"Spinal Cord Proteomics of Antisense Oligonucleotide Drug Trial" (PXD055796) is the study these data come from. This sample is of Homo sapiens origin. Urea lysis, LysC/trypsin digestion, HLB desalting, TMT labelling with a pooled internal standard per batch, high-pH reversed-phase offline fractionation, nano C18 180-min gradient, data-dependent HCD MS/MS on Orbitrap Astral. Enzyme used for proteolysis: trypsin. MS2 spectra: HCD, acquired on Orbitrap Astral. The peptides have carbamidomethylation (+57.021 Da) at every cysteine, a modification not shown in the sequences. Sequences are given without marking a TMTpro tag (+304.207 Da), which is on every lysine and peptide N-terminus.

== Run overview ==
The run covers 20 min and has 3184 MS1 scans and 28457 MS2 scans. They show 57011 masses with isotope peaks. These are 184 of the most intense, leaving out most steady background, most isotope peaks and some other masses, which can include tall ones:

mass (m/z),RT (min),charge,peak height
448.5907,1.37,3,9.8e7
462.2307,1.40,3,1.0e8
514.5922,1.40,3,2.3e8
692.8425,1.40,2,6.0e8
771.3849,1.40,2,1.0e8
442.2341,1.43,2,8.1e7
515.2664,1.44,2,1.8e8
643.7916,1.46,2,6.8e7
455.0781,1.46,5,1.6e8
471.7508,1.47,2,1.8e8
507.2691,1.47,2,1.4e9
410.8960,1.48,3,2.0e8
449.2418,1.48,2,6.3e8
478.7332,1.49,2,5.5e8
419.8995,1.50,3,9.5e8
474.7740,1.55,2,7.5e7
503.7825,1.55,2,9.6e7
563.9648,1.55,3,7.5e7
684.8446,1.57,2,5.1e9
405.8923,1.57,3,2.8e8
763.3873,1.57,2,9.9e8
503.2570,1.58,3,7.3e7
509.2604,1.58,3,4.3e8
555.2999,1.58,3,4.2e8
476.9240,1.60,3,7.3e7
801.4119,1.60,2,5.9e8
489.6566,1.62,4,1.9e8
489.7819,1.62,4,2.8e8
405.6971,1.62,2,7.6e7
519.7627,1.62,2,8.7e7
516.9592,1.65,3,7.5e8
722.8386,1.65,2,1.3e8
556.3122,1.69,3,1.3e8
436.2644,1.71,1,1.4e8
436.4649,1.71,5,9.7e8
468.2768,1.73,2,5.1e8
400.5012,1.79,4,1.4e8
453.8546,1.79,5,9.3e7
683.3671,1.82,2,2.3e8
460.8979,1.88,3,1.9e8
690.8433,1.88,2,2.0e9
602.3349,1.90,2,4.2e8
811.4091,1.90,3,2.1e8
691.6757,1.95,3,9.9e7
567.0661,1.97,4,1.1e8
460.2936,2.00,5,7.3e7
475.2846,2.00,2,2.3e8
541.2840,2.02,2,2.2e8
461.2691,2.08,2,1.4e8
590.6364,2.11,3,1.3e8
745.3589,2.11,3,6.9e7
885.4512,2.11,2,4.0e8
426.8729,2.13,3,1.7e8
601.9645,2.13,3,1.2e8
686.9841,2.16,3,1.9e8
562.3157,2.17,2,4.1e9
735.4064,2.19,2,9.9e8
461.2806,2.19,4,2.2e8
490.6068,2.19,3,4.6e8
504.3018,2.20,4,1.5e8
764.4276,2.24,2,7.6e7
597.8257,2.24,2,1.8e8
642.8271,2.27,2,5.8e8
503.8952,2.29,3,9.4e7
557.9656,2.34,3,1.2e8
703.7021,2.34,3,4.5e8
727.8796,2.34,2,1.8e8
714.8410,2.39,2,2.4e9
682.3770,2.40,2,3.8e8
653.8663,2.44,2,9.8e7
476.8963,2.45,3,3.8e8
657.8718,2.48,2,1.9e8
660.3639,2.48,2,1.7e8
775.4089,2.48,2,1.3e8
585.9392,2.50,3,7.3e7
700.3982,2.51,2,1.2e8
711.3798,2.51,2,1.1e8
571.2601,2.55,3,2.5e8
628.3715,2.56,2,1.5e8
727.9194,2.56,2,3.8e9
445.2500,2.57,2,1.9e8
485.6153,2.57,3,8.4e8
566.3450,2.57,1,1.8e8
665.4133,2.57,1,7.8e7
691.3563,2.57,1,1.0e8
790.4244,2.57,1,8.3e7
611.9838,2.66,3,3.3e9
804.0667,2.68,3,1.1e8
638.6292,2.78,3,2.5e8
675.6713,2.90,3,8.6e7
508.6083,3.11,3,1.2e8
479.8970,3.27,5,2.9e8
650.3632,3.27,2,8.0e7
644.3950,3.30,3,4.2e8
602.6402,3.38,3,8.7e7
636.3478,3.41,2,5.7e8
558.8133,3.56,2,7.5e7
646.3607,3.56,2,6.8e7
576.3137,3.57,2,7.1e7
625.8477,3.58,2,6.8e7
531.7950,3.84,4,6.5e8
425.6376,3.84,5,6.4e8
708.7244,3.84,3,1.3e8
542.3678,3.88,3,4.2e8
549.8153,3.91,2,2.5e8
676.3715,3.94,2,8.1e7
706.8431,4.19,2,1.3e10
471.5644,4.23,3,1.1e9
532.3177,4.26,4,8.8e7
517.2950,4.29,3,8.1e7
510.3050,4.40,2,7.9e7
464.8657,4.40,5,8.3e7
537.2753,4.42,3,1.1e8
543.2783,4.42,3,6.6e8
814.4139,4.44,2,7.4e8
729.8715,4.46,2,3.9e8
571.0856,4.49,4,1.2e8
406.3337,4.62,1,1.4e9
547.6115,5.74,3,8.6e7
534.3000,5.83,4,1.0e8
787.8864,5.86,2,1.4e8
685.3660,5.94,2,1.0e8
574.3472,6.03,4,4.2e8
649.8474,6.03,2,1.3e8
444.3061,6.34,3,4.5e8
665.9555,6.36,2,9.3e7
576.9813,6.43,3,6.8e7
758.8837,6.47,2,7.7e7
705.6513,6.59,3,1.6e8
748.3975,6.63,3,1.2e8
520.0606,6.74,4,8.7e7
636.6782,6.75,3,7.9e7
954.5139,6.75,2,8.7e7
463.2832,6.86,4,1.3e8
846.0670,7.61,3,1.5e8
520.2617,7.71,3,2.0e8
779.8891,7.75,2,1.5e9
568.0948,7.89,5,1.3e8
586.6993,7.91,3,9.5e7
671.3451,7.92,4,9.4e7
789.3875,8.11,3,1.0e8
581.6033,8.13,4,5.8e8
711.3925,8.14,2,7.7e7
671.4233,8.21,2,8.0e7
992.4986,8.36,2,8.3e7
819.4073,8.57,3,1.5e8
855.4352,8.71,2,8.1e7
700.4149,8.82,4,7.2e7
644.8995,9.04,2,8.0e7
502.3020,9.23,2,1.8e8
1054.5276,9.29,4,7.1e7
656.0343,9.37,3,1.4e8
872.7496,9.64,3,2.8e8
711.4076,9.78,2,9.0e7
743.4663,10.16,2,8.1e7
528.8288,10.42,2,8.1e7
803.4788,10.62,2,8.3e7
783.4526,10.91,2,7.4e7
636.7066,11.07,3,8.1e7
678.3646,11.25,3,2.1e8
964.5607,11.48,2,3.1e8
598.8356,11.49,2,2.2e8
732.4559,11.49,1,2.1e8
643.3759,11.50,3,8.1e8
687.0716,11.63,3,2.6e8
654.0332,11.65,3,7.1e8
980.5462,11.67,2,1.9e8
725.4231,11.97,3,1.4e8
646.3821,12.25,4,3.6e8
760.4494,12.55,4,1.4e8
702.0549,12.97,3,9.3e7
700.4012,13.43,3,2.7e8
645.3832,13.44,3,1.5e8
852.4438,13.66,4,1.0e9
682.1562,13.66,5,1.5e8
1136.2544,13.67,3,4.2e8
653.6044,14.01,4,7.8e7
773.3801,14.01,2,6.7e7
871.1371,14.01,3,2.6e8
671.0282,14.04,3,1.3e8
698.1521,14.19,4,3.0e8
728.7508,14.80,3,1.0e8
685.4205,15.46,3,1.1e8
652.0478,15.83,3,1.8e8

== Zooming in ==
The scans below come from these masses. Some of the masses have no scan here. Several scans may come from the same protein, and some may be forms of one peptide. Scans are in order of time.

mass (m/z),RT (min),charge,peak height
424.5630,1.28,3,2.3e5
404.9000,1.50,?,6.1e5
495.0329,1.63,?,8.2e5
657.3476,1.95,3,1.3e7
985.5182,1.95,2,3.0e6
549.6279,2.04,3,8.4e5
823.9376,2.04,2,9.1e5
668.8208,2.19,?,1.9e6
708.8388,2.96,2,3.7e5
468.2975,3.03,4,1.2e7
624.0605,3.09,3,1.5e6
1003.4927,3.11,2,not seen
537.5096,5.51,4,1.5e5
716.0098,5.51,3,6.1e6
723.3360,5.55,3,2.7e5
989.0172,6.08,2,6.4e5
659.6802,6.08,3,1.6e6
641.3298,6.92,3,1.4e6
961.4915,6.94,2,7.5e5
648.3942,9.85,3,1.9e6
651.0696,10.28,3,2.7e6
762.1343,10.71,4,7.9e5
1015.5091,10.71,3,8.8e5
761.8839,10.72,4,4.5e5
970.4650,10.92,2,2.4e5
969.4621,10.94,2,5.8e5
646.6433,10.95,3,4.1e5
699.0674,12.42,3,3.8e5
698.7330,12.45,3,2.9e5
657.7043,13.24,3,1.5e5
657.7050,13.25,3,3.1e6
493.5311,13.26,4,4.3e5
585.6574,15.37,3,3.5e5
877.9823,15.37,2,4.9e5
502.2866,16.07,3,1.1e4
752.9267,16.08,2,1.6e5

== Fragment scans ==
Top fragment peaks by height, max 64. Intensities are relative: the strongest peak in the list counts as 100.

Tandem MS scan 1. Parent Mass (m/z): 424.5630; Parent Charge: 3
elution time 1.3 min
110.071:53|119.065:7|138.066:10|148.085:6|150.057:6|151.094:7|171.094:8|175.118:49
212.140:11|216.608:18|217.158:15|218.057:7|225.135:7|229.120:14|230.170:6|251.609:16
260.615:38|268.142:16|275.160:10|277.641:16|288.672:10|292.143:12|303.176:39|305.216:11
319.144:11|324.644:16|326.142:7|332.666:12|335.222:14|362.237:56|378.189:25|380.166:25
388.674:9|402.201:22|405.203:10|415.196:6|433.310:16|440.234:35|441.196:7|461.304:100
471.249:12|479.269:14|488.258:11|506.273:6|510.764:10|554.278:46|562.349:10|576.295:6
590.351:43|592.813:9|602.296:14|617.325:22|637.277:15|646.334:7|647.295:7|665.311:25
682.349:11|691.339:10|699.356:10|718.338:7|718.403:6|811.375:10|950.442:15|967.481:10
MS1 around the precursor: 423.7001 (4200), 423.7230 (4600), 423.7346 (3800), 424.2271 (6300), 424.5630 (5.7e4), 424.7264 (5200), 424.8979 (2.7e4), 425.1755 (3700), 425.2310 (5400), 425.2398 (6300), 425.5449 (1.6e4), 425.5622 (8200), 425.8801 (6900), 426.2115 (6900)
Interpreted peaks:
- 175.118: y1
- 303.176: y2
- 440.234: y3
- 554.278: y4
- 277.641: y4(2+)
- 811.375: y6
- 362.237: b1
- 461.304: b2
- 590.351: b3
- 718.403: b4
- 665.311: y5-NH3
- 433.310: a2
- 562.349: a3
- 380.166: internal QNH
- 110.071: imm H
- 305.216: cleaved tag
Candidates, best first:
- GVEQNHQR | 99%

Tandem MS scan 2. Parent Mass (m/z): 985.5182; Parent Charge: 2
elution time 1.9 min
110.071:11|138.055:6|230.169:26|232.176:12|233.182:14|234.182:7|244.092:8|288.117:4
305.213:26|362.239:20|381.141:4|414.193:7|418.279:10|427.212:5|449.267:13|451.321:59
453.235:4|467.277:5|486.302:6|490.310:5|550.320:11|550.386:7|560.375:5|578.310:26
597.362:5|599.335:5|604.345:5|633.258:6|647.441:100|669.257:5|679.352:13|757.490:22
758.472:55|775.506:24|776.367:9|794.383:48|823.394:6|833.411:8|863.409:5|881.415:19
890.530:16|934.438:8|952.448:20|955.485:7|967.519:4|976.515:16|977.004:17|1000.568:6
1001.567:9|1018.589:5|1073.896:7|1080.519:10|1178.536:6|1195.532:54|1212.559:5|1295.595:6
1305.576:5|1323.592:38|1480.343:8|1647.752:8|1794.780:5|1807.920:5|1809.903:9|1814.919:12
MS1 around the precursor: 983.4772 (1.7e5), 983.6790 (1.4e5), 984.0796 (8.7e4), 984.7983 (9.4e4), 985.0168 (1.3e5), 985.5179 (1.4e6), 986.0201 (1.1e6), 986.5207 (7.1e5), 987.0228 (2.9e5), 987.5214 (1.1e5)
Interpreted peaks:
- 451.321: y1
- 550.386: y2
- 647.441: y3
- 775.506: y4
- 890.530: y5
- 1018.589: y6
- 362.239: b1
- 449.267: b2
- 578.310: b3
- 679.352: b4
- 794.383: b5
- 881.415: b6
- 952.448: b7
- 1080.519: b8
- 1195.532: b9
- 1323.592: b10
- 757.490: y4-H2O
- 758.472: y4-NH3
- 1000.568: y6-H2O
- 1001.567: y6-NH3
- 776.367: b5-H2O
- 863.409: b6-H2O
- 934.438: b7-H2O
- 1178.536: b9-NH3
- 1305.576: b10-H2O
- 550.320: a3
- 1295.595: a10
- 976.515: prec-H2O(2+)
- 977.004: prec-NH3(2+)
- 244.092: internal QD
- 305.213: cleaved tag
Candidates, best first:
- GSETDSAQDQPVK | 99%

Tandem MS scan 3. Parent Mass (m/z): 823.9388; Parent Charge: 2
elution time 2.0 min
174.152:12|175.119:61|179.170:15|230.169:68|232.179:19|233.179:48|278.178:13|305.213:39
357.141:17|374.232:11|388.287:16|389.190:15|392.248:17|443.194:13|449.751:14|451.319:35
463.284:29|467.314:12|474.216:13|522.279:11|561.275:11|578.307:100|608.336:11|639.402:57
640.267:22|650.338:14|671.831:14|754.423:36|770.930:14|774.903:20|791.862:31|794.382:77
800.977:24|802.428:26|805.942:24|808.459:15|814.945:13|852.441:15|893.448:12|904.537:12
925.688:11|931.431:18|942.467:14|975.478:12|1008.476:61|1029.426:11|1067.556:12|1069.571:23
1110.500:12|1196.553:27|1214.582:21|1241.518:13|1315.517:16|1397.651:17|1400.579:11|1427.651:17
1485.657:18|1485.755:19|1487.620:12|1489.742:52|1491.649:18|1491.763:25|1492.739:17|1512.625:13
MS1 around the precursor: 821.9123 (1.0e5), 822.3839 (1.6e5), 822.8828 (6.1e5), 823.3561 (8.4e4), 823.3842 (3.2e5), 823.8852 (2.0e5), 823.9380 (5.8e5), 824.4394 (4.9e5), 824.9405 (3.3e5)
Interpreted peaks:
- 451.319: y1
- 639.402: y3
- 754.423: y4
- 1069.571: y7
- 392.248: b1
- 463.284: b2
- 578.307: b3
- 794.382: b5
- 893.448: b6
- 1008.476: b7
- 1196.553: b9
- 305.213: cleaved tag
Candidates, best first:
- SADTDVDTSK | 99%

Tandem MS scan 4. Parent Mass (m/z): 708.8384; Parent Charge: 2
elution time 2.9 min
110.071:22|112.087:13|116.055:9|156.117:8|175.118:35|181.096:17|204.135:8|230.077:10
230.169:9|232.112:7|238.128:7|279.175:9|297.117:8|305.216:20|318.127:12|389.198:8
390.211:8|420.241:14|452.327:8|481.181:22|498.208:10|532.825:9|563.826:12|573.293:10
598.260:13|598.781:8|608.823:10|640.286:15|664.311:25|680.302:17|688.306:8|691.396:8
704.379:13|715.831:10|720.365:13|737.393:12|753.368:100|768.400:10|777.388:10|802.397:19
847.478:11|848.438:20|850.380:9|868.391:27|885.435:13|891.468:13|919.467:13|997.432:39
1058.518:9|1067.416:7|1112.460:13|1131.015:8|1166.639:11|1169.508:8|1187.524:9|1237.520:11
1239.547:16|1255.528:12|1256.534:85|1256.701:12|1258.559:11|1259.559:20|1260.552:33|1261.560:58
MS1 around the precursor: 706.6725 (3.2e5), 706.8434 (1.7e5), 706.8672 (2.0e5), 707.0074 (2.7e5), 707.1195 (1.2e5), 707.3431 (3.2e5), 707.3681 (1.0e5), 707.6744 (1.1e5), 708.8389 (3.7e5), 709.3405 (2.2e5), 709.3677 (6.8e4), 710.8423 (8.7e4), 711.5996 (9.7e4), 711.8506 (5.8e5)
Interpreted peaks:
- 175.118: y1
- 498.208: y3
- 640.286: y5
- 753.368: y6
- 868.391: y7
- 997.432: y8
- 420.241: b1
- 664.311: b3
- 777.388: b4
- 848.438: b5
- 919.467: b6
- 318.127: y2-NH3
- 481.181: y3-NH3
- 850.380: y7-H2O
- 891.468: a6
- 112.087: imm R-NH3
Candidates, best first:
- DEDLAAYCR | 99%

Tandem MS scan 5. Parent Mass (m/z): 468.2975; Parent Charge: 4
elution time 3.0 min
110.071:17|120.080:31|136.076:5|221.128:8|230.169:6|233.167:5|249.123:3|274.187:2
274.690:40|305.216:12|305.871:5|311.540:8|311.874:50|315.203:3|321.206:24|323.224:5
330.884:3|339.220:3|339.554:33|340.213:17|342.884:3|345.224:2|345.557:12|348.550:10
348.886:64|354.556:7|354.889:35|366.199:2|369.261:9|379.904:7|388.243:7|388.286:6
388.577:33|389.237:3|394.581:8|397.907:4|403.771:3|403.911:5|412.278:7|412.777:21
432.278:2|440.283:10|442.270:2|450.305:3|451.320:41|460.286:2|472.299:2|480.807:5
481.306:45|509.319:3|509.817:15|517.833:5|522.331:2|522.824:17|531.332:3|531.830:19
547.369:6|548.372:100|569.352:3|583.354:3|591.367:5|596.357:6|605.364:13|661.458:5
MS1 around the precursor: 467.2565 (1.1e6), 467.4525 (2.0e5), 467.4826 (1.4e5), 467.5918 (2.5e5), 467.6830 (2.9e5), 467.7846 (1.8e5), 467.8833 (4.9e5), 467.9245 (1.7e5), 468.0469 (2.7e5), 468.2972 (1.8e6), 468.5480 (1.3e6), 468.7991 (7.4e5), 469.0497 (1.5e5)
Interpreted peaks:
- 451.320: y1
- 548.372: y2
- 274.690: y2(2+)
- 661.458: y3
- 369.261: b1(2+)
- 412.777: b2(2+)
- 481.306: b3(2+)
- 321.206: b3(3+)
- 531.830: b4(2+)
- 354.889: b4(3+)
- 605.364: b5(2+)
- 403.911: b5(3+)
- 403.771: b2-H2O(2+)
- 472.299: b3-H2O(2+)
- 522.824: b4-H2O(2+)
- 596.357: b5-H2O(2+)
- 221.128: internal TF-CO
- 249.123: internal TF
- 110.071: imm H
- 120.080: imm F
- 305.216: cleaved tag
Candidates, best first:
- KSHTFLPK | 99%

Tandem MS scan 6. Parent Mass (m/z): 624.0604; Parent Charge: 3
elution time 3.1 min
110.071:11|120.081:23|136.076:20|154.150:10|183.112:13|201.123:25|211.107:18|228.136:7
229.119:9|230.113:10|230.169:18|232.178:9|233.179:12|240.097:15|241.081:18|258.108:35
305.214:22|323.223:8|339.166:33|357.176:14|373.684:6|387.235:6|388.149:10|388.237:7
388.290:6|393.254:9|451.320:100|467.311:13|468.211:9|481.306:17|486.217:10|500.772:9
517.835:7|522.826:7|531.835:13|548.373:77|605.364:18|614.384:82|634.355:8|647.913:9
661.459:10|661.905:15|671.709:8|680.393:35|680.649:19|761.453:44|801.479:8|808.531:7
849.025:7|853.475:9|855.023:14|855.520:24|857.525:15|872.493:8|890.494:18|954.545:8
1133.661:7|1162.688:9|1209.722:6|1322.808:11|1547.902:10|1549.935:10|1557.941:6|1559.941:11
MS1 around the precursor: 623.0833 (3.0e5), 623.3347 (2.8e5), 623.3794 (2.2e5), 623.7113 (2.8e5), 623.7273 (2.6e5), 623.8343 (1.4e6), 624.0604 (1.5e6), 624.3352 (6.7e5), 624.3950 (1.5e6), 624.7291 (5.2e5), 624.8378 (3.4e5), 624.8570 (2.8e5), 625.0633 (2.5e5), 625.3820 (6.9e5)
The same neutral mass as scan 5, in a different charge state and at about the same time. Shared peaks include that scan's b3(2+), b4(2+), b5(2+), y1, y2 and y3.
Interpreted peaks:
- 451.320: y1
- 548.373: y2
- 661.459: y3
- 808.531: y4
- 1133.661: y7
- 481.306: b3(2+)
- 531.835: b4(2+)
- 1209.722: b5
- 605.364: b5(2+)
- 1322.808: b6
- 661.905: b6(2+)
- 522.826: b4-H2O(2+)
- 110.071: imm H
- 120.081: imm F
- 305.214: cleaved tag
Candidates, best first:
- KSHTFLPK | 99%

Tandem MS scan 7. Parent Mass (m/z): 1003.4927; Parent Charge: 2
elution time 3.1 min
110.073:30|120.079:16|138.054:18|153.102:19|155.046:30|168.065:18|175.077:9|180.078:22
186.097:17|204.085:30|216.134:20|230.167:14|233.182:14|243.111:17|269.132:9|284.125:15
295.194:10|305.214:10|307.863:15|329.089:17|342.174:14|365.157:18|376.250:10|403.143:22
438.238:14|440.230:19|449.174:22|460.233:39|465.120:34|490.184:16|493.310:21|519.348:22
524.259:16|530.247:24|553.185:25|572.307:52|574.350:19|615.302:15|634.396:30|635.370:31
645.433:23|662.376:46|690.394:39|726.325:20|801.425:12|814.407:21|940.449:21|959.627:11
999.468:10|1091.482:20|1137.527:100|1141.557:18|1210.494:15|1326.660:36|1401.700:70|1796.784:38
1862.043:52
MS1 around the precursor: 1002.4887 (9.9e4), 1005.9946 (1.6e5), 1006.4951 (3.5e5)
Interpreted peaks: no ion series assigned
Candidates, best first: unknown

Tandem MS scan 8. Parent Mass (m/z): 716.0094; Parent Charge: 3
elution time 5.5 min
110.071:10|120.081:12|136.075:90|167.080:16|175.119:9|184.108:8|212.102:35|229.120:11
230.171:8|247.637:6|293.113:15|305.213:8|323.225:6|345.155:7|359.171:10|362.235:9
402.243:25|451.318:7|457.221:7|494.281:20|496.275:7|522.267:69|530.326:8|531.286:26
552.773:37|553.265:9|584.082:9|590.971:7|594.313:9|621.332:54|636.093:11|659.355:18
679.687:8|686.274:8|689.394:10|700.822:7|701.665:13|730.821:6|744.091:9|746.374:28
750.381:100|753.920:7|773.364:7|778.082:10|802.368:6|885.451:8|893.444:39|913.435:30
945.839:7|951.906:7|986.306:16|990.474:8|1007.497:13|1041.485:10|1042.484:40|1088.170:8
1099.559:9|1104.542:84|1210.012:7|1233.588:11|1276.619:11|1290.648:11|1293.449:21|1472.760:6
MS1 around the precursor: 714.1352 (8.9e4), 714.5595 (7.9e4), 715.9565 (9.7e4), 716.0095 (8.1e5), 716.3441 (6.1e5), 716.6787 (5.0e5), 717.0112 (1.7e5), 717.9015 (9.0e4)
Interpreted peaks:
- 175.119: y1
- 402.243: y3
- 531.286: y4
- 659.355: y5
- 746.374: y6
- 893.444: y7
- 1007.497: y8
- 1104.542: y9
- 552.773: y9(2+)
- 1233.588: y10
- 362.235: b1
- 522.267: b2
- 621.332: b3
- 750.381: b4
- 913.435: b5
- 1042.484: b6
- 990.474: y8-NH3
- 494.281: a2
- 184.108: internal PN-CO
- 212.102: internal PN
- 229.120: internal VE
- 293.113: internal EY
- 359.171: internal PNF
- 120.081: imm F
- 136.075: imm Y
- 305.213: cleaved tag
Candidates, best first:
- GCVEYEPNFSQEVQR | 99%

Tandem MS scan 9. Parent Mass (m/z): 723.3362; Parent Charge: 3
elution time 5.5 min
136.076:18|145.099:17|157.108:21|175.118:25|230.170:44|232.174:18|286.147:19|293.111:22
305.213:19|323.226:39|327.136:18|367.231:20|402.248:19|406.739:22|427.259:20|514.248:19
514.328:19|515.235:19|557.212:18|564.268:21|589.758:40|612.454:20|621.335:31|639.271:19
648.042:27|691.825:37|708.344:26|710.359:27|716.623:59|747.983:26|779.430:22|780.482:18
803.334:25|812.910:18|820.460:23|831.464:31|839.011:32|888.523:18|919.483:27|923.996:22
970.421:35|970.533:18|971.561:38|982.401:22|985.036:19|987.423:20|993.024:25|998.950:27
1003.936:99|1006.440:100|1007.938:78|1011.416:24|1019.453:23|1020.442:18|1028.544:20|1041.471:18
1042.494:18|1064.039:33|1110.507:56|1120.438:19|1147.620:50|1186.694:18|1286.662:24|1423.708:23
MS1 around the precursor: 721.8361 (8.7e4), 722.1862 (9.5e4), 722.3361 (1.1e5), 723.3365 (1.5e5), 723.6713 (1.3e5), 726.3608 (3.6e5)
Interpreted peaks: no ion series assigned
Candidates, best first: no reliable match

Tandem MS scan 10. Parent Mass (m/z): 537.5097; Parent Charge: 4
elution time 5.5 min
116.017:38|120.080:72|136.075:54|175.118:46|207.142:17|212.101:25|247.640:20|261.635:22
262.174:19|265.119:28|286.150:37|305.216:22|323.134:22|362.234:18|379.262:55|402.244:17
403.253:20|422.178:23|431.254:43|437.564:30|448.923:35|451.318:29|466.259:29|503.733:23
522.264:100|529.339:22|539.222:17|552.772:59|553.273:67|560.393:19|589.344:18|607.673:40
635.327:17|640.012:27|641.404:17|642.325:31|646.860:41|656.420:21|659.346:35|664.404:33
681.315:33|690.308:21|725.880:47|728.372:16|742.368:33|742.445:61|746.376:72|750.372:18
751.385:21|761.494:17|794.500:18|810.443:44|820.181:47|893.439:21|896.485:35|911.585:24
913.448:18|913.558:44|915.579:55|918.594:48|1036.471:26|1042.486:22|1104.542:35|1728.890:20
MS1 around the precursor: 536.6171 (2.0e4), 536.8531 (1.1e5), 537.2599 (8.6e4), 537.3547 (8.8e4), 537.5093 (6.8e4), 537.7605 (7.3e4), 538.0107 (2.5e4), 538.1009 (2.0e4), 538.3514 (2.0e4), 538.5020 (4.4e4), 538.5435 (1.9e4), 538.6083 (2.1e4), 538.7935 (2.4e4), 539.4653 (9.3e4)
Interpreted peaks:
- 175.118: y1
- 402.244: y3
- 659.346: y5
- 746.376: y6
- 893.439: y7
- 1104.542: y9
- 552.772: y9(2+)
- 362.234: b1
- 522.264: b2
- 750.372: b4
- 913.448: b5
- 1042.486: b6
- 286.150: y2-NH3
- 642.325: y5-NH3
- 728.372: y6-H2O
- 690.308: y11-NH3(2+)
- 120.080: imm F
- 136.075: imm Y
- 553.273: y9(2+) M+1
Candidates, best first:
- GCVEYEPNFSQEVQR with an M+1 precursor | 99%

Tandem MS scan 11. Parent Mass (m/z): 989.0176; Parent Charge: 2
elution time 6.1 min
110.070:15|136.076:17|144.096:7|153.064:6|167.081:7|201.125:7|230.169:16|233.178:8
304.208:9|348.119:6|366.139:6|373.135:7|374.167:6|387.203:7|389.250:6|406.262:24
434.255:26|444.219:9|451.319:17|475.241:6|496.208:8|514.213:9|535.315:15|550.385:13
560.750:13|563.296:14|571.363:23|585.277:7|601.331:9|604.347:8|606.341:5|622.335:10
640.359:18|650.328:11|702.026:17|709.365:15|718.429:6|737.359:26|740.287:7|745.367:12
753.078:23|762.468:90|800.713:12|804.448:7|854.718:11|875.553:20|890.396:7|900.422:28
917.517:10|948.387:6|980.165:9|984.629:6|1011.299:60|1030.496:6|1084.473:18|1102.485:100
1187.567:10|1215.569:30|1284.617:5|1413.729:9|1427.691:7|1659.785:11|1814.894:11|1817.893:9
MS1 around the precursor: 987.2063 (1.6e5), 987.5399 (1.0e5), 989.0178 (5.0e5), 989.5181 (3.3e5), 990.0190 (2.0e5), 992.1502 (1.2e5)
Interpreted peaks:
- 451.319: y1
- 550.385: y2
- 762.468: y4
- 875.553: y5
- 434.255: b1
- 563.296: b2
- 650.328: b3
- 737.359: b4
- 900.422: b5
- 1102.485: b7
- 1215.569: b8
- 1084.473: b7-H2O
- 406.262: a1
- 622.335: a3
- 709.365: a4
- 1187.567: a8
- 136.076: imm Y
Candidates, best first:
- EESSYSDIPDVK | 99%

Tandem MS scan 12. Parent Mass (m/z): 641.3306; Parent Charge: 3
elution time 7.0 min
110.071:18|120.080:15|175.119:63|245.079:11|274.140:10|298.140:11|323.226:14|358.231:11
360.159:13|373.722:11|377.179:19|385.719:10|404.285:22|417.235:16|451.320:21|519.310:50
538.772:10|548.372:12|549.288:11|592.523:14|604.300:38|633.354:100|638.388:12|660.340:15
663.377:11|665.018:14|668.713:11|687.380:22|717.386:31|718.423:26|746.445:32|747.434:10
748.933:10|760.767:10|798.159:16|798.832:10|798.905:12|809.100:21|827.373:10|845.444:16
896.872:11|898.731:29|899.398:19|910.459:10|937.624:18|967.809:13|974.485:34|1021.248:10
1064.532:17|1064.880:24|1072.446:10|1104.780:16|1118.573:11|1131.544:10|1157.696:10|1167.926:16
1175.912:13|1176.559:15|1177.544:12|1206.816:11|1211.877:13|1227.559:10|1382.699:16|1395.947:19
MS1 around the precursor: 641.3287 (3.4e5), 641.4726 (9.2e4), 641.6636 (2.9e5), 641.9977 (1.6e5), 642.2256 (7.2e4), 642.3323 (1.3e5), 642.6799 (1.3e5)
Interpreted peaks:
- 175.119: y1
- 377.179: y3
- 604.300: y5
- 717.386: y6
- 845.444: y8
- 974.485: y9
- 1176.559: y11
- 404.285: b1
- 519.310: b2
- 633.354: b3
- 746.445: b4
Candidates, best first:
- VDNLSDEGALNISDR | 99%

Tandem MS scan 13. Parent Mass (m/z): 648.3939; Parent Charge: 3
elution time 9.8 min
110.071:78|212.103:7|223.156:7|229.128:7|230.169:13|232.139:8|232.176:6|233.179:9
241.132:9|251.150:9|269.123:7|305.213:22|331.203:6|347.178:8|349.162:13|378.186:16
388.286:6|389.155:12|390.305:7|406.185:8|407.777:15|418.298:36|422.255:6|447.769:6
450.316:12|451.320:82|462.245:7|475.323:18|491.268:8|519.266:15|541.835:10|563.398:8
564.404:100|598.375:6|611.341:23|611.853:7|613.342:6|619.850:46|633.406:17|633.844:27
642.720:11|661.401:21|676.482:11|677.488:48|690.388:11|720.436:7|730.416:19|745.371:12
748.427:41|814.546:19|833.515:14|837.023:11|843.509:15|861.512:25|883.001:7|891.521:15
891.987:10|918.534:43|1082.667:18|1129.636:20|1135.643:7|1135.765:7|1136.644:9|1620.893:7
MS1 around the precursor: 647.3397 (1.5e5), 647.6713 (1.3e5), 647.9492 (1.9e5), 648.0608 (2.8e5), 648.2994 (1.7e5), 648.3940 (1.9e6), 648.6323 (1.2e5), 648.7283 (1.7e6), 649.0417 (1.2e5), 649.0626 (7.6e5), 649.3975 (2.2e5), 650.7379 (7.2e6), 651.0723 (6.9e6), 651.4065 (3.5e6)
Interpreted peaks:
- 451.320: y1
- 564.404: y2
- 677.488: y3
- 814.546: y4
- 407.777: y4(2+)
- 1082.667: y7
- 541.835: y7(2+)
- 598.375: y8(2+)
- 418.298: b1
- 475.323: b2
- 661.401: b3
- 748.427: b4
- 861.512: b5
- 918.534: b6
- 1129.636: b8
- 633.844: b9(2+)
- 690.388: b10(2+)
- 730.416: b4-H2O
- 843.509: b5-H2O
- 390.305: a1
- 633.406: a3
- 720.436: a4
- 833.515: a5
- 642.720: prec-NH3(3+)
- 212.103: internal PN
- 223.156: internal HL-CO
- 251.150: internal HL
- 269.123: internal GPN
- 349.162: internal PNH
- 406.185: internal GPNH
- 462.245: internal PNHL
- 110.071: imm H
- 305.213: cleaved tag
Candidates, best first:
- LGWSIGPNHLIK | 99%

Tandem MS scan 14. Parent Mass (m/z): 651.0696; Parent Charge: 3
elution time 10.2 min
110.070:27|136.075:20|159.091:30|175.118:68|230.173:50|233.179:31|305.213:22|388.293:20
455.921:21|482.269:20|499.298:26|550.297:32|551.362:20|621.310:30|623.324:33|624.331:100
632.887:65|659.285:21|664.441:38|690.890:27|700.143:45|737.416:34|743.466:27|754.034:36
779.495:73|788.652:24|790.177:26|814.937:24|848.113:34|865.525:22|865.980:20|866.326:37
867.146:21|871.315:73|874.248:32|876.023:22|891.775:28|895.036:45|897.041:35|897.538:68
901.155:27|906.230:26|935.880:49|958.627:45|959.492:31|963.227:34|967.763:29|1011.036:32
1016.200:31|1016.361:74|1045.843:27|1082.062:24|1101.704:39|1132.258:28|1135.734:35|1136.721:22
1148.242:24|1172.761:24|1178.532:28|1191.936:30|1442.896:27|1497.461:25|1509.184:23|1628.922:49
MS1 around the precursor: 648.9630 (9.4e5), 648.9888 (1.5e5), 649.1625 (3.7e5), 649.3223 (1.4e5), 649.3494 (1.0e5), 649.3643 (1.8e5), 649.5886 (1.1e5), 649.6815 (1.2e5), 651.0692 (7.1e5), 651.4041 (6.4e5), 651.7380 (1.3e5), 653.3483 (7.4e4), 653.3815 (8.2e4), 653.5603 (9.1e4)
Interpreted peaks:
- 175.118: y1
- 499.298: y4
- 1101.704: y7
- 551.362: y7(2+)
- 664.441: y9(2+)
- 1442.896: y10
- 624.331: b3
- 737.416: b4
- 482.269: y4-NH3
- 305.213: cleaved tag
Candidates, best first:
- GFDILGIKPVQR | 99%

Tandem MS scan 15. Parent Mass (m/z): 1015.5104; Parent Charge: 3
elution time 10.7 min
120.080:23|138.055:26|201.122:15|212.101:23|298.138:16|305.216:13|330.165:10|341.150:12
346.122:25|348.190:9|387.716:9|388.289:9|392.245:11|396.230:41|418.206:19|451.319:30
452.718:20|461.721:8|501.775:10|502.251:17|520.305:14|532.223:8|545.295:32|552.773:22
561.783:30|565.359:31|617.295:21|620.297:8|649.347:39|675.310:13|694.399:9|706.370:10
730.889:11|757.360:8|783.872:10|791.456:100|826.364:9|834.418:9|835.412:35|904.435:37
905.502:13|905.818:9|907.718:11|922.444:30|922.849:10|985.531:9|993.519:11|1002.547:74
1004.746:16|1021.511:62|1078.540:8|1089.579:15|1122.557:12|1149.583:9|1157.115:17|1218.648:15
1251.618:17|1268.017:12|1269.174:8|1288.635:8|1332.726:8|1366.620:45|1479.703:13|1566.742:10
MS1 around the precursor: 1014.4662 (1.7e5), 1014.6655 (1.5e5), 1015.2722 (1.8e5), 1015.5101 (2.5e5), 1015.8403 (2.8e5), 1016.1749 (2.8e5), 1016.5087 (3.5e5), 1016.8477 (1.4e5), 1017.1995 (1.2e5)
Interpreted peaks:
- 451.319: y1
- 565.359: y2
- 694.399: y3
- 791.456: y4
- 396.230: y4(2+)
- 905.502: y5
- 1002.547: y6
- 501.775: y6(2+)
- 1089.579: y7
- 545.295: y7(2+)
- 1218.648: y8
- 392.245: b1
- 520.305: b2
- 649.347: b3
- 706.370: b4
- 835.412: b5
- 922.444: b6
- 1021.511: b7
- 1122.557: b8
- 1251.618: b9
- 1366.620: b10
- 1479.703: b11
- 1566.742: b12
- 387.716: y4-NH3(2+)
- 985.531: y6-NH3
- 730.889: y10-H2O(2+)
- 904.435: b6-H2O
- 993.519: a7
- 201.122: internal VT
- 212.101: internal PN
- 330.165: internal VTE
- 346.122: internal TED
- 348.190: internal ISF
- 120.080: imm F
- 305.216: cleaved tag
Candidates, best first:
- SQEGESVTEDISFLESPNPENK | 99%

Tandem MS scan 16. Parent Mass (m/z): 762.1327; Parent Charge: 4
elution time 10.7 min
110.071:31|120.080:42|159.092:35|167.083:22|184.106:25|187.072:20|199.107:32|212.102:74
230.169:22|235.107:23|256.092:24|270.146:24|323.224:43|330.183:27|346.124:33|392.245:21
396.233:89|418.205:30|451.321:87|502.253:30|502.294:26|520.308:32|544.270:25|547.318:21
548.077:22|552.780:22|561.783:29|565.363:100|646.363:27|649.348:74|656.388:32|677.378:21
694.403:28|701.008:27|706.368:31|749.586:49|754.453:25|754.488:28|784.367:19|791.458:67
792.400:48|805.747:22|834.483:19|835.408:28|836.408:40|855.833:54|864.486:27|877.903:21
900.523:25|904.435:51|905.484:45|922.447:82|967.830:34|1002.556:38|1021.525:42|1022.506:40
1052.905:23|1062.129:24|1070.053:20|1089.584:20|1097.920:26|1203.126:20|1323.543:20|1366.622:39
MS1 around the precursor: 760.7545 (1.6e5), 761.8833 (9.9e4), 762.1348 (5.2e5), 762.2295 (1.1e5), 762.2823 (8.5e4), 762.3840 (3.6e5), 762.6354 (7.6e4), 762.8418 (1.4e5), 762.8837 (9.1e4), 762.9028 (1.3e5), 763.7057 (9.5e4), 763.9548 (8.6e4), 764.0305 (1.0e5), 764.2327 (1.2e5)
Interpreted peaks:
- 451.321: y1
- 565.363: y2
- 694.403: y3
- 791.458: y4
- 396.233: y4(2+)
- 905.484: y5
- 1002.556: y6
- 1089.584: y7
- 392.245: b1
- 520.308: b2
- 649.348: b3
- 706.368: b4
- 835.408: b5
- 922.447: b6
- 1021.525: b7
- 1366.622: b10
- 677.378: y3-NH3
- 502.294: b2-H2O
- 904.435: b6-H2O
- 184.106: internal PN-CO
- 187.072: internal EG
- 212.102: internal PN
- 235.107: internal SF
- 346.124: internal TED
- 120.080: imm F
- 836.408: b5 M+1
Candidates, best first:
- SQEGESVTEDISFLESPNPENK with an M+1 precursor | 99%

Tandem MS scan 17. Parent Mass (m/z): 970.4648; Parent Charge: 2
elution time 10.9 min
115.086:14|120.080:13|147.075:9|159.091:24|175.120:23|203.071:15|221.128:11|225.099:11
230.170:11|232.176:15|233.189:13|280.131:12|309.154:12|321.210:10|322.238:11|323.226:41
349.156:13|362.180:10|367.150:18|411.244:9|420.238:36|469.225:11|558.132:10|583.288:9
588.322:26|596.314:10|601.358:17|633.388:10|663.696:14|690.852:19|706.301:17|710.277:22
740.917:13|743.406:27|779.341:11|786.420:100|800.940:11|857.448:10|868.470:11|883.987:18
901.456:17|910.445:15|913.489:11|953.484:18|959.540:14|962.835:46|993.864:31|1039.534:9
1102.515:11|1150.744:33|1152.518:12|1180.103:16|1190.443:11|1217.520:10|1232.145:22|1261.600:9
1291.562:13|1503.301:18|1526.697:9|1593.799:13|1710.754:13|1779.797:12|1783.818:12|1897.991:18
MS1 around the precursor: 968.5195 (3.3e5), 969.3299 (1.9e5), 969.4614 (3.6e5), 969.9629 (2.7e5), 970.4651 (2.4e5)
Interpreted peaks:
- 175.120: y1
- 588.322: y4
- 786.420: y6
- 901.456: y7
- 420.238: b1
- 1152.518: b7
- 120.080: imm F
- 159.091: imm W
Candidates, best first:
- DFPEEDDPTNWLR with an M+2 precursor | 70%

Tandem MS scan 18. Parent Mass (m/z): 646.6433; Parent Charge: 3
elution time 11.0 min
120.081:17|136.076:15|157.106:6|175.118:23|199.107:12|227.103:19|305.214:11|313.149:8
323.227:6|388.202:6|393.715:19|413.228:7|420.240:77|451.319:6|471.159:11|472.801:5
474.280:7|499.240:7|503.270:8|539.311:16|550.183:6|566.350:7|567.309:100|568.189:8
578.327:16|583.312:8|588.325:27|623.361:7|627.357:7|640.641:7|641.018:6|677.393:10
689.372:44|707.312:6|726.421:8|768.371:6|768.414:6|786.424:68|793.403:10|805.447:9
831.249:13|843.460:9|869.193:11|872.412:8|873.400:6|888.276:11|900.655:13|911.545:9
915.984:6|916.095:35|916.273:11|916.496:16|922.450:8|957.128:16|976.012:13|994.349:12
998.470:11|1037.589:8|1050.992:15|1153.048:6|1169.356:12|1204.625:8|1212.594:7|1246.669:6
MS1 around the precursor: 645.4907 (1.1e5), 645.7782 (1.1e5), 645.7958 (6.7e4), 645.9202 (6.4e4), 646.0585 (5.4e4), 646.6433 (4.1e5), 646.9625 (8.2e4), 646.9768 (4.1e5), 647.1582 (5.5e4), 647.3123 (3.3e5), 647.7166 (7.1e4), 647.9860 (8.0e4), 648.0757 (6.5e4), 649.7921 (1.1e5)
Interpreted peaks:
- 175.118: y1
- 474.280: y3
- 588.325: y4
- 689.372: y5
- 786.424: y6
- 393.715: y6(2+)
- 420.240: b1
- 567.309: b2
- 793.403: b4
- 922.450: b5
- 768.414: y6-H2O
- 998.470: y8-H2O
- 539.311: a2
- 640.641: prec-H2O(3+)
- 199.107: internal PT
- 227.103: internal PE
- 313.149: internal PTN
- 120.081: imm F
- 305.214: cleaved tag
Candidates, best first:
- DFPEEDDPTNWLR | 99%

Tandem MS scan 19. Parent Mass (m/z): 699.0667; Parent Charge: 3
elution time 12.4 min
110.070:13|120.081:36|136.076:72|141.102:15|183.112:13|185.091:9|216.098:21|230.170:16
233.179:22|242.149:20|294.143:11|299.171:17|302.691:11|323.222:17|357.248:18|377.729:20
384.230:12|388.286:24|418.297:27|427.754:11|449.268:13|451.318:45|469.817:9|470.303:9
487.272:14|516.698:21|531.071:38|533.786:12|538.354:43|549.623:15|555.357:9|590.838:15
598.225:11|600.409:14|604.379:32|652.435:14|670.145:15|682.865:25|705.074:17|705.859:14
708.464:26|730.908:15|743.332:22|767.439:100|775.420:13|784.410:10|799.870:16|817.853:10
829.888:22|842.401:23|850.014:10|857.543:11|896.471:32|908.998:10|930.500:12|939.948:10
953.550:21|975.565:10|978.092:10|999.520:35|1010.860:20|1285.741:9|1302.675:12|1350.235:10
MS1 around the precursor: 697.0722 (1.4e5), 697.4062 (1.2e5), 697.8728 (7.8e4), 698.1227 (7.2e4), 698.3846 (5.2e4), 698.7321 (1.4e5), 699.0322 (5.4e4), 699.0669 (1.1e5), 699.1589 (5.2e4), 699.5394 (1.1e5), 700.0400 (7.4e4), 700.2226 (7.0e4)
Interpreted peaks:
- 451.318: y1
- 538.354: y2
- 708.464: y4
- 418.297: b1
- 604.379: b2
- 767.439: b3
- 930.500: b4
- 999.520: b5-H2O
- 299.171: internal LQG
- 136.076: imm Y
Candidates, best first:
- LWYYSQLQGLSK with an M+1 precursor | 99%

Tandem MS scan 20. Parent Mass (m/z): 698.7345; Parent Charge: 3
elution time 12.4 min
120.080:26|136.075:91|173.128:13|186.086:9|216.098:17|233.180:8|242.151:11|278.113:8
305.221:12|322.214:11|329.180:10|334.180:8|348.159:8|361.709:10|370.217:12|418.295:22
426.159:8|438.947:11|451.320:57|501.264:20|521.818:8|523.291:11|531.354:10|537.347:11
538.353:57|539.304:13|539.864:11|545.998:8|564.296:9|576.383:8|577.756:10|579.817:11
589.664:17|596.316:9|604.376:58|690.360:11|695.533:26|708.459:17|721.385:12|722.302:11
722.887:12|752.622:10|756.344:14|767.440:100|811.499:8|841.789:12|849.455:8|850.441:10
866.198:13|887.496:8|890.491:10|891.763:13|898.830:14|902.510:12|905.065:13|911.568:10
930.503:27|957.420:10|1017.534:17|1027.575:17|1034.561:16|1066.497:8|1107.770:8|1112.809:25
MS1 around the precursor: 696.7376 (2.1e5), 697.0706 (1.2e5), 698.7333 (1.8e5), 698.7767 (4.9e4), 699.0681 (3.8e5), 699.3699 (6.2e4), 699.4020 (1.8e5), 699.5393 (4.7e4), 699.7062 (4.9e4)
Interpreted peaks:
- 451.320: y1
- 538.353: y2
- 708.459: y4
- 418.295: b1
- 604.376: b2
- 767.440: b3
- 930.503: b4
- 1017.534: b5
- 576.383: a2
- 902.510: a4
- 186.086: internal QG
- 216.098: internal SQ
- 242.151: internal QL
- 329.180: internal SQL
- 136.075: imm Y
Candidates, best first:
- LWYYSQLQGLSK | 99%

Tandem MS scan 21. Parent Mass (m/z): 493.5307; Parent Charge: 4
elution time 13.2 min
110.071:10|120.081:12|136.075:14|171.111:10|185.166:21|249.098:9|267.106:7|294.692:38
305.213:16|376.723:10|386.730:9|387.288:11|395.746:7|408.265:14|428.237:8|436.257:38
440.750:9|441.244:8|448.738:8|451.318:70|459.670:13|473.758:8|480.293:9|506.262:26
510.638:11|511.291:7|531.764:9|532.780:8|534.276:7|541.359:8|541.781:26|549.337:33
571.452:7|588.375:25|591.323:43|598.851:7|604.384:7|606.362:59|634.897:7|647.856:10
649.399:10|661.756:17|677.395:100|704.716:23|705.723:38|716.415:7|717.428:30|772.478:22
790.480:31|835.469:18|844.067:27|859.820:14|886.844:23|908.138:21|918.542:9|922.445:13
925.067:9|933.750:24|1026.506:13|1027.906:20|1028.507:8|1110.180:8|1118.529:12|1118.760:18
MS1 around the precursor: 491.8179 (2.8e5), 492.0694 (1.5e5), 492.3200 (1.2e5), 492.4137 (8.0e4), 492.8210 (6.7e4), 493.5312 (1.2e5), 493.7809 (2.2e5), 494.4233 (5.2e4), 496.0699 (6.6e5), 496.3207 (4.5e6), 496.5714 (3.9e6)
Interpreted peaks:
- 451.318: y1
- 588.375: y2
- 294.692: y2(2+)
- 717.428: y3
- 440.750: y4(2+)
- 506.262: y5(2+)
- 541.781: y6(2+)
- 591.323: y7(2+)
- 647.856: y8(2+)
- 436.257: b1
- 549.337: b2
- 606.362: b3
- 677.395: b4
- 790.480: b5
- 532.780: y6-H2O(2+)
- 772.478: b5-H2O
- 408.265: a1
- 649.399: a4
- 171.111: internal LG
- 249.098: internal EH-H2O
- 267.106: internal EH
- 110.071: imm H
- 136.075: imm Y
- 305.213: cleaved tag
Candidates, best first:
- MLGALVAMYEHK | 99%

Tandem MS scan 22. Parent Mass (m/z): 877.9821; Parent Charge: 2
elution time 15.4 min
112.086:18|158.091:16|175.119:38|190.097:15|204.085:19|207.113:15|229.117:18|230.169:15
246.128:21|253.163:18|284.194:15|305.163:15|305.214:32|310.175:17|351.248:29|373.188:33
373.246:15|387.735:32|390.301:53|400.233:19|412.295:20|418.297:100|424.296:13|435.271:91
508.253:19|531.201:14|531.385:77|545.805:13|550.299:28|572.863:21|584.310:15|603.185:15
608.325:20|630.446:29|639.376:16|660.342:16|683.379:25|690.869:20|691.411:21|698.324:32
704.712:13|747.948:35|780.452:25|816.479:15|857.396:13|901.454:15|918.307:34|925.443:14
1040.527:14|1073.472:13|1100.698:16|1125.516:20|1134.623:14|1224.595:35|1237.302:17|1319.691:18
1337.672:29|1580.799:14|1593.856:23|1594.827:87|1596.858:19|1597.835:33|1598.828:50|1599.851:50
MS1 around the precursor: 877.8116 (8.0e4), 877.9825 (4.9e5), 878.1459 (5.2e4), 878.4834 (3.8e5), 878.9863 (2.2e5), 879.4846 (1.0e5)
Interpreted peaks:
- 175.119: y1
- 435.271: y3
- 550.299: y4
- 1125.516: y9
- 1224.595: y10
- 1337.672: y11
- 418.297: b1
- 531.385: b2
- 630.446: b3
- 1134.623: b7
- 158.091: y1-NH3
- 305.163: y2-NH3
- 660.342: y11-H2O(2+)
- 390.301: a1
- 112.086: imm R-NH3
- 305.214: cleaved tag
Candidates, best first:
- LLVACCLADIFR | 99%

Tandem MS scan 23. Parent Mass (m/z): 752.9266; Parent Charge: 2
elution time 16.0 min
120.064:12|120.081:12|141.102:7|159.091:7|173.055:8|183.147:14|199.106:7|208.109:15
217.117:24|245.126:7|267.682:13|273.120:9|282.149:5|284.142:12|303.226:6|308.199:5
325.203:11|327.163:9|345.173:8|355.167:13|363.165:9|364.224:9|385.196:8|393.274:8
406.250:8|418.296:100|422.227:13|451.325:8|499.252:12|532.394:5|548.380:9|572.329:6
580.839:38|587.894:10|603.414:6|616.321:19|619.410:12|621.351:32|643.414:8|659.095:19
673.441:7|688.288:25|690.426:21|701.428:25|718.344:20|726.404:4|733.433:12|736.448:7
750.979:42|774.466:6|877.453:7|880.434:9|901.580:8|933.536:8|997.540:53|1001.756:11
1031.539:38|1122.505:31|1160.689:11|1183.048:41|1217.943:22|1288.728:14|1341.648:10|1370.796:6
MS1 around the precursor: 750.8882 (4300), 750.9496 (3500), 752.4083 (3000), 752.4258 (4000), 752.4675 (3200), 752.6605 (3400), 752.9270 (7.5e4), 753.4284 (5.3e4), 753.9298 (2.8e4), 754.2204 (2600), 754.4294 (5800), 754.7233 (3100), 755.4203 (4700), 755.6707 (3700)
Interpreted peaks:
- 120.064: y1
- 217.117: y2
- 345.173: y3
- 418.296: b1
- 701.428: b3
- 1288.728: b8
- 199.106: y2-H2O
- 327.163: y3-H2O
- 673.441: a3
- 120.081: imm F
- 159.091: imm W
Candidates, best first:
- LPWAQLFQPT | 99%

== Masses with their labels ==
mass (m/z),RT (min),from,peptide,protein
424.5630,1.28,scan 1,GVEQNHQR,SEL1L
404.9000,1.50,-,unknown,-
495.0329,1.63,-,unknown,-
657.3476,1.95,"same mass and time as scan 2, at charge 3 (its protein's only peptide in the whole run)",GSETDSAQDQPVK,NMT1 (rests on one peptide)
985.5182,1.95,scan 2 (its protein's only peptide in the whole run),GSETDSAQDQPVK,NMT1 (rests on one peptide)
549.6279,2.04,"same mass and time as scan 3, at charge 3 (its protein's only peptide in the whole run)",SADTDVDTSK,ADD2 (rests on one peptide)
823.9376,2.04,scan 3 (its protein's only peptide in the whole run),SADTDVDTSK,ADD2 (rests on one peptide)
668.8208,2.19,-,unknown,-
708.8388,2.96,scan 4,DEDLAAYCR,CNP
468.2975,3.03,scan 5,KSHTFLPK,CNP
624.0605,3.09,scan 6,KSHTFLPK,CNP
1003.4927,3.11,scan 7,unknown,-
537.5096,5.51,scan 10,GCVEYEPNFSQEVQR with an M+1 precursor,GGT5
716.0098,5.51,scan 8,GCVEYEPNFSQEVQR,GGT5
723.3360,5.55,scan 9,unknown,-
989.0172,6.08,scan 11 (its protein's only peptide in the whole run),EESSYSDIPDVK,LRRC8A (rests on one peptide)
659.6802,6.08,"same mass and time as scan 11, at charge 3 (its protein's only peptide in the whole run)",EESSYSDIPDVK,LRRC8A (rests on one peptide)
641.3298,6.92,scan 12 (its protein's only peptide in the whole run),VDNLSDEGALNISDR,SEC24A (rests on one peptide)
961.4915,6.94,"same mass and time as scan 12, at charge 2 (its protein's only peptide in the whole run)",VDNLSDEGALNISDR,SEC24A (rests on one peptide)
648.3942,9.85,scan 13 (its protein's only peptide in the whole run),LGWSIGPNHLIK,KYAT3 (rests on one peptide)
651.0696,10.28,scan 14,GFDILGIKPVQR,RARS1
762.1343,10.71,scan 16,SQEGESVTEDISFLESPNPENK with an M+1 precursor,SEL1L
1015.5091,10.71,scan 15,SQEGESVTEDISFLESPNPENK,SEL1L
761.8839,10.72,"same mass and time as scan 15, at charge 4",SQEGESVTEDISFLESPNPENK,SEL1L
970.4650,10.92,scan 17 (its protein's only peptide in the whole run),DFPEEDDPTNWLR with an M+2 precursor (uncertain),"NCF4, if the peptide is right (rests on one peptide)"
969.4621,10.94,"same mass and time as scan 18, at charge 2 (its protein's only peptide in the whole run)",DFPEEDDPTNWLR,NCF4 (rests on one peptide)
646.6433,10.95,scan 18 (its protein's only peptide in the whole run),DFPEEDDPTNWLR,NCF4 (rests on one peptide)
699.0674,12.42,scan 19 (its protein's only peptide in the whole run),LWYYSQLQGLSK with an M+1 precursor,APC2 (rests on one peptide)
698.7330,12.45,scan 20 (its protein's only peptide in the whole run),LWYYSQLQGLSK,APC2 (rests on one peptide)
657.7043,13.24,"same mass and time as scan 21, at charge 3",MLGALVAMYEHK,GPI
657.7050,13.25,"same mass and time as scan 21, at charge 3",MLGALVAMYEHK,GPI
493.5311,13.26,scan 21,MLGALVAMYEHK,GPI
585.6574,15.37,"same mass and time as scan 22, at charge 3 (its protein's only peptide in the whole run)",LLVACCLADIFR,PDS5A (or a close relative) (rests on one peptide)
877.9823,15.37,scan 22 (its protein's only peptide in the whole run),LLVACCLADIFR,PDS5A (or a close relative) (rests on one peptide)
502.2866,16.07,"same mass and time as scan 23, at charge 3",LPWAQLFQPT,GGT5
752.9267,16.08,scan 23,LPWAQLFQPT,GGT5

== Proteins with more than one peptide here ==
- Scans 1, 15 and 16: 2 peptides of Protein sel-1 homolog 1 (SEL1L, Q9UBV2). These scans cover residues 81-102 and 389-396 of its 794 residues.
- Scans 4, 5 and 6: 2 peptides of 2',3'-cyclic-nucleotide 3'-phosphodiesterase (CNP, P09543). These scans cover residues 8-15 and 104-112 of its 421 residues.
- Scans 8, 10 and 23: 2 peptides of Glutathione hydrolase 5 proenzyme (GGT5, P36269). These scans cover residues 157-166 and 528-542 of its 586 residues.